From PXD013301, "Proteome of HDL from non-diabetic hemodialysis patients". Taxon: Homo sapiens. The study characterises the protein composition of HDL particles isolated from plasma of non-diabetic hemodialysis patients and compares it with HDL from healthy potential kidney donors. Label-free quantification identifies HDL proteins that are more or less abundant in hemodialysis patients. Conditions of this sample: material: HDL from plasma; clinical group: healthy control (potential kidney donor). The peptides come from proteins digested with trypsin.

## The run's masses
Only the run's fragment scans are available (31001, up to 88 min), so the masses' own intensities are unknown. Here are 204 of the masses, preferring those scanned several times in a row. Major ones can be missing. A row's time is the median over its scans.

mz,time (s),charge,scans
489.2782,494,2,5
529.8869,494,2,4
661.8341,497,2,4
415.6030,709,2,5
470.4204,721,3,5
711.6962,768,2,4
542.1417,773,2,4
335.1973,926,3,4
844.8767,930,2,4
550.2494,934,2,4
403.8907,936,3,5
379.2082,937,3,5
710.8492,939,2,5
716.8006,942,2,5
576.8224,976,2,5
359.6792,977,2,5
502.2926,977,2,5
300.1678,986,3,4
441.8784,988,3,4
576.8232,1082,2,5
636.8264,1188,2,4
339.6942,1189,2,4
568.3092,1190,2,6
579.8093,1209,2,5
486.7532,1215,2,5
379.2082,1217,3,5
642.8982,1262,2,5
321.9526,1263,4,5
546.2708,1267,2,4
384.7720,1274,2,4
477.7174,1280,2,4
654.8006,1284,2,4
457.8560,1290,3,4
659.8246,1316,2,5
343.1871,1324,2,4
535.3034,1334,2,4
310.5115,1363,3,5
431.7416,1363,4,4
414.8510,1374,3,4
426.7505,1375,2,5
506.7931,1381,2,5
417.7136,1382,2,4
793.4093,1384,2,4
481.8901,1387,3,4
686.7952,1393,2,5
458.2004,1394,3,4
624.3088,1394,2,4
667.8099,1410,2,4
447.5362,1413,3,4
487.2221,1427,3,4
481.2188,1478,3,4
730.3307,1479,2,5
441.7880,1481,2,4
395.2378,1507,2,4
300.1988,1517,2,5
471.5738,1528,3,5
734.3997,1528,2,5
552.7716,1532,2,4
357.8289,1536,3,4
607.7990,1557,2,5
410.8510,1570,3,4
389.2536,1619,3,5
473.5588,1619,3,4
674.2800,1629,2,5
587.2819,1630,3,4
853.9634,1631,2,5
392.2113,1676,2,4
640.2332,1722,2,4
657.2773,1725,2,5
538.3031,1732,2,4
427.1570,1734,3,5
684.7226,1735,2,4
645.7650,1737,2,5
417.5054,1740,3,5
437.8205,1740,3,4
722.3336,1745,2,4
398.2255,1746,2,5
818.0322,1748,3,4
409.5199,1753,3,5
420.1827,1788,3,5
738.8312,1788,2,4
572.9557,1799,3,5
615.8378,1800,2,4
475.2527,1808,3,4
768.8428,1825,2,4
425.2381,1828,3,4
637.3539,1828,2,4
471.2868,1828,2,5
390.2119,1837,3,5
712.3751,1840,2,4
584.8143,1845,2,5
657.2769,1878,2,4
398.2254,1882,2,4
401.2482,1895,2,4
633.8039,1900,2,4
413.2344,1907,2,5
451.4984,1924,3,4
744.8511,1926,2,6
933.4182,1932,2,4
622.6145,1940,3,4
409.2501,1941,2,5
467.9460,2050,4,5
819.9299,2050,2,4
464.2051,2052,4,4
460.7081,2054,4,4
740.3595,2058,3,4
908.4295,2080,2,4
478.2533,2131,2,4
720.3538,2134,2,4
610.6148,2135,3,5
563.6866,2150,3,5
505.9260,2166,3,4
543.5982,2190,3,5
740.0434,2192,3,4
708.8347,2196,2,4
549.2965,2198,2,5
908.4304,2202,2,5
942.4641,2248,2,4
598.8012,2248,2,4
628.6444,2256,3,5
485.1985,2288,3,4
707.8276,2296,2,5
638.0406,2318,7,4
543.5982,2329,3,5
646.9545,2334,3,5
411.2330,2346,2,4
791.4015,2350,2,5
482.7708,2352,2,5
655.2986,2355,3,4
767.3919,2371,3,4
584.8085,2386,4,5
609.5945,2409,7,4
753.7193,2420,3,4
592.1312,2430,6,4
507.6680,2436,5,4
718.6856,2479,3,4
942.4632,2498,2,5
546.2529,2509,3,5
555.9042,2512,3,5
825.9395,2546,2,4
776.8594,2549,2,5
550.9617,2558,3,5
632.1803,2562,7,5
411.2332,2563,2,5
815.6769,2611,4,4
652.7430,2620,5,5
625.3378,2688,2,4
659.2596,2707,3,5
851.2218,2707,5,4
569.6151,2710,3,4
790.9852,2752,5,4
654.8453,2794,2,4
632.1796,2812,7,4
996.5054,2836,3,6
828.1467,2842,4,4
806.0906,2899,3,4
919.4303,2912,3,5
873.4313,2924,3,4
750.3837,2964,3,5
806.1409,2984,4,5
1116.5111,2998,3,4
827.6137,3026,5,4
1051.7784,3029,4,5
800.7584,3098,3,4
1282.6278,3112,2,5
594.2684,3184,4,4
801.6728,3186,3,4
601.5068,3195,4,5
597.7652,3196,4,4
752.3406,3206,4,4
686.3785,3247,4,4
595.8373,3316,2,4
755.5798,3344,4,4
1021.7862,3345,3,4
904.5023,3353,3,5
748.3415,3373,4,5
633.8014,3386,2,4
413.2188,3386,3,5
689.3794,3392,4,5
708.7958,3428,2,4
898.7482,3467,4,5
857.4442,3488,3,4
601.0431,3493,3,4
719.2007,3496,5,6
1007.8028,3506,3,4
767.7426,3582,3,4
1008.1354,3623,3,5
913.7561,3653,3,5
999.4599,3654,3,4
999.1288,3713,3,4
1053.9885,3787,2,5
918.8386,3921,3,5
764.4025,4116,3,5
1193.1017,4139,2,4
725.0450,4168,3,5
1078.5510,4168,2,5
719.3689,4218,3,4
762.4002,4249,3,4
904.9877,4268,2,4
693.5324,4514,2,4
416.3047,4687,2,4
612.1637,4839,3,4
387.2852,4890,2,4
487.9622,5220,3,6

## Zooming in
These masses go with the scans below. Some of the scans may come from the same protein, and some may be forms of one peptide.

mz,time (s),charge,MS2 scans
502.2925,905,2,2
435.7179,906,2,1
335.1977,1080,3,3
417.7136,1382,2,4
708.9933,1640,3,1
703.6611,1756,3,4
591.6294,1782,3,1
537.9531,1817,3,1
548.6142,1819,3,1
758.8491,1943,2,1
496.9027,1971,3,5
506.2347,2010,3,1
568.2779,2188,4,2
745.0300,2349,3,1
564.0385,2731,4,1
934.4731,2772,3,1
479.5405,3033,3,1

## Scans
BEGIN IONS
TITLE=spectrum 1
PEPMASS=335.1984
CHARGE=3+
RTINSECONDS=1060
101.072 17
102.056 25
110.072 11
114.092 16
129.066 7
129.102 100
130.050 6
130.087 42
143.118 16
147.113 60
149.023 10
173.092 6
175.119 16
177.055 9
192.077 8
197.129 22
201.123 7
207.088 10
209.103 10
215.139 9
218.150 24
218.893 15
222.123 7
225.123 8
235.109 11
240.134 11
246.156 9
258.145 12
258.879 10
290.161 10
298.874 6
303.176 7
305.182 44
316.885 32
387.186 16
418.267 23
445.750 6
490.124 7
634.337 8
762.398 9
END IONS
Labelled peaks: 147.113 (y(1)), 218.150 (y(2)), 305.182 (y(3)), 418.267 (y(4)), 634.337 (y(6)), 762.398 (y(7)), 445.750 (y(8)^2+), 129.102 (y(1)-18), 130.087 (y(1)-17), 201.123 (y(2)-17), 101.072 (immonium Q), 102.056 (immonium E)
Plausible peptides:
1) IKQSELSAK (high)

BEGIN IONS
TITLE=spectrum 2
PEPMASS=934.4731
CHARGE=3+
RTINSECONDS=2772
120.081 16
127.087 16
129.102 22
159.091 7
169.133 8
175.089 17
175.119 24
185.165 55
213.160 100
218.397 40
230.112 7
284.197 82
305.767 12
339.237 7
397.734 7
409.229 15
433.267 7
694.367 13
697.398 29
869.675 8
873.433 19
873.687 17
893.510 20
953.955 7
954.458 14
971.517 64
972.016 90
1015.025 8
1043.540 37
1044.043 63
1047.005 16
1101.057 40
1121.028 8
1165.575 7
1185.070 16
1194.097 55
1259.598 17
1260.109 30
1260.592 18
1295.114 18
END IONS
Labelled peaks: 175.119 (y(1)), 409.229 (y(3)), 694.367 (y(5)), 971.517 (y(16)^2+), 1015.025 (y(17)^2+), 1043.540 (y(18)^2+), 1101.057 (y(19)^2+), 1165.575 (y(20)^2+), 1194.097 (y(21)^2+), 1259.598 (y(22)^2+), 1295.114 (y(23)^2+), 213.160 (b(2)), 284.197 (b(3)), 1185.070 (y(21)-18^2+), 185.165 (a(2)), 120.081 (immonium F), 972.016 (y(16)^2+ isotope), 1044.043 (y(18)^2+ isotope), 1260.109 (y(22)^2+ isotope)
Plausible peptides:
1) VLAMGEDGSPTFSDVLIFLDREPHR (fairly high)

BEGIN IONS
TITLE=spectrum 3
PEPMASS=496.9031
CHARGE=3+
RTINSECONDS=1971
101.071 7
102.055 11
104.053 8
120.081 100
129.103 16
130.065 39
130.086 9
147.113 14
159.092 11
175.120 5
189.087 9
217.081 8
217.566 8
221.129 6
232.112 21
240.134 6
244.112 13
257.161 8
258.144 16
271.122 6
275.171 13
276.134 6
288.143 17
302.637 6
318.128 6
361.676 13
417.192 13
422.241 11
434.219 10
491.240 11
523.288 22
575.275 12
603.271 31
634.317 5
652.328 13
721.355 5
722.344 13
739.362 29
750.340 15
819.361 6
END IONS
Labelled peaks: 147.113 (y(1)), 275.171 (y(2)), 422.241 (y(3)), 523.288 (y(4)), 652.328 (y(5)), 739.362 (y(6)), 417.192 (b(3)), 603.271 (b(4)), 750.340 (b(5)), 129.103 (y(1)-18), 130.086 (y(1)-17), 257.161 (y(2)-18), 258.144 (y(2)-17), 634.317 (y(5)-18), 721.355 (y(6)-18), 271.122 (b(2)-17), 819.361 (b(6)-18), 575.275 (a(4)), 722.344 (a(5)), 189.087 (internal SE-28), 217.081 (internal SE), 276.134 (internal FQ), 318.128 (internal SET), 101.071 (immonium Q), 102.055 (immonium E), 104.053 (immonium M), 120.081 (immonium F), 159.092 (immonium W)
Plausible peptides:
1) MREWFSETFQK (high)

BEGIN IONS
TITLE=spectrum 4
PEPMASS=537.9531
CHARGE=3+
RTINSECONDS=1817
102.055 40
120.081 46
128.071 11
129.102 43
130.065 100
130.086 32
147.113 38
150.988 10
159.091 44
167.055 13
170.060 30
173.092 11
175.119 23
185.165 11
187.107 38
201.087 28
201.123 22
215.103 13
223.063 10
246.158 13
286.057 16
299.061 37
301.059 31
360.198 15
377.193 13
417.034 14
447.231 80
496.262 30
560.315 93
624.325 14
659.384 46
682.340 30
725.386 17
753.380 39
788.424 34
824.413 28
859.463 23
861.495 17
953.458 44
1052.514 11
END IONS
Labelled peaks: 175.119 (y(1)), 246.158 (y(2)), 360.198 (y(3)), 447.231 (y(4)), 560.315 (y(5)), 659.384 (y(6)), 788.424 (y(7)), 859.463 (y(8)), 496.262 (b(6)), 682.340 (b(7)), 753.380 (b(8)), 377.193 (b(8)^2+), 824.413 (b(9)), 953.458 (b(10)), 725.386 (a(8)), 173.092 (internal AE-28), 201.087 (internal AE), 201.123 (internal IS), 102.055 (immonium E), 159.091 (immonium W)
Plausible peptides:
1) RGPGGAWAAEVISNAR (fairly high)

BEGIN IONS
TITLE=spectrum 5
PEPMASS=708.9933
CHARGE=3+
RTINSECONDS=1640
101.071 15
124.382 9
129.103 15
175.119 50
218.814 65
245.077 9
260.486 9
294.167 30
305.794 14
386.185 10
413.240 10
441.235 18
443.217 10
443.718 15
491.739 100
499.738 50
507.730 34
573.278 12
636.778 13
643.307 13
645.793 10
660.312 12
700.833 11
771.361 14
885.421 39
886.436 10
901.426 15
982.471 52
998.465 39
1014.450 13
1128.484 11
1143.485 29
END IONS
Labelled peaks: 175.119 (y(1)), 1143.485 (y(8)), 998.465 (y(15)^2+), 885.421 (b(7)), 443.217 (b(7)^2+), 982.471 (b(8)), 491.739 (b(8)^2+), 101.071 (immonium Q)
Plausible peptides:
1) EAQKWNQPWLEFDM[Oxidation]MR (low)
2) EAQKWNQPWLEFDMM[Oxidation]R (low)
The doubt is over which residue is modified.

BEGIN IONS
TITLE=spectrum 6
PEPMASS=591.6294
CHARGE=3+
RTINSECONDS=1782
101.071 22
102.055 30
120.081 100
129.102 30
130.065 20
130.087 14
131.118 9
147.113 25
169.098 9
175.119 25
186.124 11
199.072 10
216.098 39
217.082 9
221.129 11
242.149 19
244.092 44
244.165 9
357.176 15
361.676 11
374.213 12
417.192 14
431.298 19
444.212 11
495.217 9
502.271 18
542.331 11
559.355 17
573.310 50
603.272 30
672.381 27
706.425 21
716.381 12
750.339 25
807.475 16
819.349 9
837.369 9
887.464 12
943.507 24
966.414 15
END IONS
Against scan 3, this peptide measures about 284.18 Da heavier. Shared peaks include that scan's b(3), b(4), b(5) and y(1). Shifted by that mass: scan 3's y(2) to 559.355 (y(4) here), y(3) to 706.425 (y(5) here), y(4) to 807.475 (y(6) here).
Labelled peaks: 147.113 (y(1)), 431.298 (y(3)), 559.355 (y(4)), 706.425 (y(5)), 807.475 (y(6)), 417.192 (b(3)), 603.272 (b(4)), 750.339 (b(5)), 837.369 (b(6)), 966.414 (b(7)), 129.102 (y(1)-18), 130.087 (y(1)-17), 542.331 (y(4)-17), 101.071 (immonium Q), 102.055 (immonium E), 120.081 (immonium F)
Plausible peptides:
1) MREWFSETFQK[Carbamidomethyl]VK (medium)

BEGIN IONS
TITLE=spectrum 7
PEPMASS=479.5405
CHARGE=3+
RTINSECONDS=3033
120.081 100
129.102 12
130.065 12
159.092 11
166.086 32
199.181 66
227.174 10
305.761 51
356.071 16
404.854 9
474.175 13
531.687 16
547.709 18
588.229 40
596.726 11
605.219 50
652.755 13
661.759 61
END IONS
Labelled peaks: 547.709 (y(8)^2+), 605.219 (y(9)^2+), 661.759 (y(10)^2+), 227.174 (b(2)), 129.102 (y(1)-18), 652.755 (y(10)-18^2+), 199.181 (a(2))
Plausible peptides:
1) ILDC[Carbamidomethyl]QNHTC[Carbamidomethyl]M[Oxidation]K with an M+1 precursor (low)

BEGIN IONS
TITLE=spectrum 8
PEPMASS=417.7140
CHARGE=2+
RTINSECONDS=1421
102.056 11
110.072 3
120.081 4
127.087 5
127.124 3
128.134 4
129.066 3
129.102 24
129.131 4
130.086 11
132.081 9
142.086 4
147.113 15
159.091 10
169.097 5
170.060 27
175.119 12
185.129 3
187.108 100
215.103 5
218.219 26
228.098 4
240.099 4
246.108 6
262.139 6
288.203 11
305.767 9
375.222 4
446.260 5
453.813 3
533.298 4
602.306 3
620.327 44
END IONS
Labelled peaks: 147.113 (y(1)), 262.139 (y(2)), 375.222 (y(3)), 446.260 (y(4)), 533.298 (y(5)), 620.327 (y(6)), 215.103 (b(2)), 129.102 (y(1)-18), 130.086 (y(1)-17), 602.306 (y(6)-18), 187.108 (a(2)), 185.129 (internal AL), 228.098 (internal SSA-18), 246.108 (internal SSA)
Plausible peptides:
1) DVSSALDK (high)

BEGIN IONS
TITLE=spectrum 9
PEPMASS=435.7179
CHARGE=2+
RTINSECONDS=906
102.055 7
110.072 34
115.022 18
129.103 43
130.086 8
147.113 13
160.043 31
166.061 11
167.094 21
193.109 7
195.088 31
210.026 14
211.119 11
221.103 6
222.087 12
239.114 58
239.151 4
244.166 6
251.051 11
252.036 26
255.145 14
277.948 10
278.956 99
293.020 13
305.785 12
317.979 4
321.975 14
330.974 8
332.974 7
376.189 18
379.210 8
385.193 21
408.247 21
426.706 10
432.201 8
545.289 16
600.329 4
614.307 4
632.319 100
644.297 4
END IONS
Labelled peaks: 432.201 (y(3)), 545.289 (y(4)), 632.319 (y(5)), 385.193 (y(6)^2+), 239.114 (b(2)), 255.145 (y(2)-17), 614.307 (y(5)-18), 376.189 (y(6)-18^2+), 221.103 (b(2)-18), 211.119 (a(2)), 110.072 (immonium H)
Plausible peptides:
1) THSLC[Carbamidomethyl]PR (high)

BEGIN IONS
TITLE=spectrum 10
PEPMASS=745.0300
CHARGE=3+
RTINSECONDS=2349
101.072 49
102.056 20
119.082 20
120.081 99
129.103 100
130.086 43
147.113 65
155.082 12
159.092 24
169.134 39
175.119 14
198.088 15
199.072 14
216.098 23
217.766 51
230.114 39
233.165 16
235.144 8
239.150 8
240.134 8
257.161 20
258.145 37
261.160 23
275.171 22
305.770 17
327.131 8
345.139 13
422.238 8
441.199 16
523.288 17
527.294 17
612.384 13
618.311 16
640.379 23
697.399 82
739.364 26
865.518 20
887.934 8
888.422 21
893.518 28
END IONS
Labelled peaks: 147.113 (y(1)), 275.171 (y(2)), 422.238 (y(3)), 523.288 (y(4)), 739.364 (y(6)), 887.934 (y(14)^2+), 216.098 (b(2)), 345.139 (b(3)), 129.103 (y(1)-18), 130.086 (y(1)-17), 257.161 (y(2)-18), 258.145 (y(2)-17), 198.088 (b(2)-18), 199.072 (b(2)-17), 327.131 (b(3)-18), 441.199 (b(4)-17), 101.072 (a(1)), 102.056 (immonium E), 120.081 (immonium F), 159.092 (immonium W)
Plausible peptides:
1) QSELSAKMREWFSETFQK with an M+1 precursor (fairly high)

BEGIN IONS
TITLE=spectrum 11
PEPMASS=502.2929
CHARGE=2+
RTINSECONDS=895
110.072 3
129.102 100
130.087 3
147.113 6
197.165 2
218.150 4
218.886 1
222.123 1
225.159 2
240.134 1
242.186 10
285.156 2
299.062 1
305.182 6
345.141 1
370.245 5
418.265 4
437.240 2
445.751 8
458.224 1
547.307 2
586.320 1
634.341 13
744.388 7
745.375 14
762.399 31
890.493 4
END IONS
Same neutral mass as scan 1, in a different charge state, but 3 min earlier. The peaks in common include scan 1's y(1), y(2), y(3), y(4), y(6), y(7) and y(8)^2+.
Labelled peaks: 147.113 (y(1)), 218.150 (y(2)), 305.182 (y(3)), 418.265 (y(4)), 547.307 (y(5)), 634.341 (y(6)), 762.399 (y(7)), 890.493 (y(8)), 445.751 (y(8)^2+), 242.186 (b(2)), 370.245 (b(3)), 586.320 (b(5)), 129.102 (y(1)-18), 130.087 (y(1)-17), 744.388 (y(7)-18), 745.375 (y(7)-17), 437.240 (y(8)-17^2+), 225.159 (b(2)-17), 345.141 (internal QSE), 458.224 (internal QSEL)
Plausible peptides:
1) IKQSELSAK (high)

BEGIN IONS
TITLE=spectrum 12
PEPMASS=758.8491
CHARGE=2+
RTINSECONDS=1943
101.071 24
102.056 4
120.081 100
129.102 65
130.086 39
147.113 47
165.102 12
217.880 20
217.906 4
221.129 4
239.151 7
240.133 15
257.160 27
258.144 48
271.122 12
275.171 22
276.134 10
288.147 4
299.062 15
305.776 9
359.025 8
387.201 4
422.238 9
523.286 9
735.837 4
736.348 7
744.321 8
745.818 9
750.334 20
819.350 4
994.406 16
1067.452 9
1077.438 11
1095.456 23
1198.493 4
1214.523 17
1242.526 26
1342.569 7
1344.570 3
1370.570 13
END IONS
Compared with scan 3, this peptide measures about 28.00 Da heavier. Recurring here: scan 3's b(5), y(1), y(2), y(3) and y(4).
Labelled peaks: 147.113 (y(1)), 275.171 (y(2)), 422.238 (y(3)), 523.286 (y(4)), 288.147 (b(2)), 750.334 (b(5)), 994.406 (b(7)), 1095.456 (b(8)), 1242.526 (b(9)), 1370.570 (b(10)), 129.102 (y(1)-18), 130.086 (y(1)-17), 257.160 (y(2)-18), 258.144 (y(2)-17), 271.122 (b(2)-17), 1077.438 (b(8)-18), 1067.452 (a(8)), 1214.523 (a(9)), 276.134 (internal FQ), 101.071 (immonium Q), 102.056 (immonium E), 120.081 (immonium F)
Plausible peptides:
1) MREWFS[Formyl]ETFQK (fairly high)

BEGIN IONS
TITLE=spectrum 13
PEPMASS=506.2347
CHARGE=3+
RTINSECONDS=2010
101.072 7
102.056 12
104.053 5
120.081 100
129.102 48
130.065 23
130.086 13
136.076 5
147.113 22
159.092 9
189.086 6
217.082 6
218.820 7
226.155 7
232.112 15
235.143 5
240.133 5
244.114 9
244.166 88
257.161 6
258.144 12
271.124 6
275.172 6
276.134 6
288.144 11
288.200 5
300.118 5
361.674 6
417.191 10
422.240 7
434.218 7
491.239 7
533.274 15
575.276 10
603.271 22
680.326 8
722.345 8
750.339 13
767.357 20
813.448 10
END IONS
Same neutral mass as scan 12, at another charge. A modification may sit on another residue here, which would move the fragments between the two sites. The peaks in common include scan 12's b(5), y(1), y(2) and y(3).
Labelled peaks: 147.113 (y(1)), 275.172 (y(2)), 422.240 (y(3)), 680.326 (y(5)), 767.357 (y(6)), 417.191 (b(3)), 603.271 (b(4)), 750.339 (b(5)), 129.102 (y(1)-18), 130.086 (y(1)-17), 257.161 (y(2)-18), 258.144 (y(2)-17), 533.274 (y(4)-18), 271.124 (b(2)-17), 575.276 (a(4)), 722.345 (a(5)), 189.086 (internal SE-28), 217.082 (internal SE), 276.134 (internal FQ), 101.072 (immonium Q), 102.056 (immonium E), 104.053 (immonium M), 120.081 (immonium F), 159.092 (immonium W)
Plausible peptides:
1) MREWFSET[Formyl]FQK (fairly high)

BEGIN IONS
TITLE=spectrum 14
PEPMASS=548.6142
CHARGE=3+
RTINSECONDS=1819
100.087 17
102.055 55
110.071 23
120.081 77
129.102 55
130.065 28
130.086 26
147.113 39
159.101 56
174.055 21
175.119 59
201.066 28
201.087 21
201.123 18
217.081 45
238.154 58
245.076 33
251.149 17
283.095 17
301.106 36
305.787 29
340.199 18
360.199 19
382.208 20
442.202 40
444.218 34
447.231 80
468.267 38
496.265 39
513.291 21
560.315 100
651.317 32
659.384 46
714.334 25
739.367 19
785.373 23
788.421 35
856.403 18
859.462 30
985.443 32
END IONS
Compared with scan 4, the neutral mass is about 31.98 Da heavier. Recurring here: that scan's b(6), y(1), y(3), y(4), y(5), y(6), y(7) and y(8). Moved by the same mass: that scan's b(7) to 714.334, b(8) to 785.373, b(9) to 856.403, b(10) to 985.443.
Labelled peaks: 175.119 (y(1)), 360.199 (y(3)), 447.231 (y(4)), 560.315 (y(5)), 659.384 (y(6)), 788.421 (y(7)), 859.462 (y(8)), 496.265 (b(6)), 714.334 (b(7)), 785.373 (b(8)), 856.403 (b(9)), 985.443 (b(10)), 468.267 (a(6)), 102.055 (immonium E)
Plausible peptides:
1) RGPGGAW[Dioxidation]AAEVISNAR (fairly high)

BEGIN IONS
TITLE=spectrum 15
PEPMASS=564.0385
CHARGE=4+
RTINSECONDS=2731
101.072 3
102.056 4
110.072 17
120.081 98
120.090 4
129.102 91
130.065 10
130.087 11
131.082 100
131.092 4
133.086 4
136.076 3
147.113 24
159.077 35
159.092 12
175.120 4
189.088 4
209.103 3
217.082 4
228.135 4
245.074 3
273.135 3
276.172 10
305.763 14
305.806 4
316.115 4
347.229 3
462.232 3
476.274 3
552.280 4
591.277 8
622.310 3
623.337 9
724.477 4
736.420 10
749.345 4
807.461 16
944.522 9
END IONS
Labelled peaks: 147.113 (y(1)), 347.229 (y(3)), 476.274 (y(4)), 623.337 (y(5)), 736.420 (y(6)), 807.461 (y(7)), 944.522 (y(8)), 159.077 (b(2)), 749.345 (b(7)), 129.102 (y(1)-18), 130.087 (y(1)-17), 131.082 (a(2)), 189.088 (internal ES-28), 209.103 (internal HA), 217.082 (internal ES), 228.135 (internal LN), 276.172 (internal FK), 316.115 (internal ADE), 462.232 (internal FKAD), 102.056 (immonium E), 110.072 (immonium H), 120.081 (immonium F), 159.092 (immonium W)
Plausible peptides:
1) SAFKADEFLNWHALFESIK (high)

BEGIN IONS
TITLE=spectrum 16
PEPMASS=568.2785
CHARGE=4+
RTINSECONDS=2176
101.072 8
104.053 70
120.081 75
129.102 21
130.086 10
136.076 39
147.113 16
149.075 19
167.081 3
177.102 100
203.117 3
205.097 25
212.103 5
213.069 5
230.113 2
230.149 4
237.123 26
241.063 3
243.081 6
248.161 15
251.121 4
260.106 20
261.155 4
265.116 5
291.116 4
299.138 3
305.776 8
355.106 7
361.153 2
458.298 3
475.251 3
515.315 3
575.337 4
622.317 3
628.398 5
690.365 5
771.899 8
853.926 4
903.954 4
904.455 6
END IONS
Labelled peaks: 147.113 (y(1)), 248.161 (y(2)), 458.298 (y(4)), 515.315 (y(5)), 628.398 (y(6)), 575.337 (y(10)^2+), 690.365 (y(12)^2+), 771.899 (y(13)^2+), 903.954 (y(15)^2+), 205.097 (b(2)), 129.102 (y(1)-18), 130.086 (y(1)-17), 230.149 (y(2)-18), 177.102 (a(2)), 212.103 (internal QT-18), 230.113 (internal QT), 237.123 (internal TY-28), 260.106 (internal MQ), 265.116 (internal TY), 361.153 (internal MQT), 101.072 (immonium Q), 104.053 (immonium M), 120.081 (immonium F), 136.076 (immonium Y), 904.455 (y(15)^2+ isotope)
Plausible peptides:
1) GFMQTYYDDHLRDLGPLTK (high)

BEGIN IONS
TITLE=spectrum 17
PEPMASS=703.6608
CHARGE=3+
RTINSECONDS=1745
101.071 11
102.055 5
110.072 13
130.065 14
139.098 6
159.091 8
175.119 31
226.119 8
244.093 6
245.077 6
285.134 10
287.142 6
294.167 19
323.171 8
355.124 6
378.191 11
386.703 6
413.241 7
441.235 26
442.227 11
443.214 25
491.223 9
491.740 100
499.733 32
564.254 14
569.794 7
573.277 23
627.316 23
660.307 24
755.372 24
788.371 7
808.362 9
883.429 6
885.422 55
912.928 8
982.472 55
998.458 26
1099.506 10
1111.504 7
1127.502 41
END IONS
Labelled peaks: 175.119 (y(1)), 1127.502 (y(8)), 564.254 (y(8)^2+), 885.422 (b(7)), 443.214 (b(7)^2+), 982.472 (b(8)), 491.740 (b(8)^2+), 102.055 (a(1)), 226.119 (internal QP), 101.071 (immonium Q), 159.091 (immonium W)
Plausible peptides:
1) EAQKWNQPWLEFDMMR (low)

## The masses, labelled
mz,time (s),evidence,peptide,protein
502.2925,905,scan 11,IKQSELSAK,APOC1
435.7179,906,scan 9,THSLC[Carbamidomethyl]PR,APOC4
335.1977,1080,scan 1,IKQSELSAK,APOC1
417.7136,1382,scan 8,DVSSALDK,APOC1
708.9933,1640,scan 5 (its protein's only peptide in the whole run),EAQKWNQPWLEFDM[Oxidation]MR (site uncertain),MRPL19 (rests on one peptide)
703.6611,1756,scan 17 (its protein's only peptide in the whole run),EAQKWNQPWLEFDMMR (uncertain),"MRPL19, if the peptide is right (rests on one peptide)"
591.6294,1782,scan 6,MREWFSETFQK[Carbamidomethyl]VK (uncertain),"APOC1, if the peptide is right"
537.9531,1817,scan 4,RGPGGAWAAEVISNAR,SAA2
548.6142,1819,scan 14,RGPGGAW[Dioxidation]AAEVISNAR,SAA2
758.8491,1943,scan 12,MREWFS[Formyl]ETFQK,APOC1
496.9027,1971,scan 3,MREWFSETFQK,APOC1
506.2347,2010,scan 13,MREWFSET[Formyl]FQK,APOC1
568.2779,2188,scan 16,GFMQTYYDDHLRDLGPLTK,APOC4
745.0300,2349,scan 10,QSELSAKMREWFSETFQK with an M+1 precursor,APOC1
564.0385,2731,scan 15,SAFKADEFLNWHALFESIK,KRTDAP (or a close relative)
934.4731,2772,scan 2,VLAMGEDGSPTFSDVLIFLDREPHR,IHH
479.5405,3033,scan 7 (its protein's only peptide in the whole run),ILDC[Carbamidomethyl]QNHTC[Carbamidomethyl]M[Oxidation]K with an M+1 precursor (uncertain),"NFXL1, if the peptide is right (rests on one peptide)"

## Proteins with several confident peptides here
- Scans 1, 3, 8, 10, 11, 12 and 13: 4 peptides of Apolipoprotein C-I (APOC1, P02654). These scans cover residues 29-36 and 55-74 of its 83 residues. Scan 6 may belong here too.
- Scans 9 and 16: 2 peptides of Apolipoprotein C-IV (APOC4, P55056). These scans cover residues 80-98 and 112-118 of its 127 residues.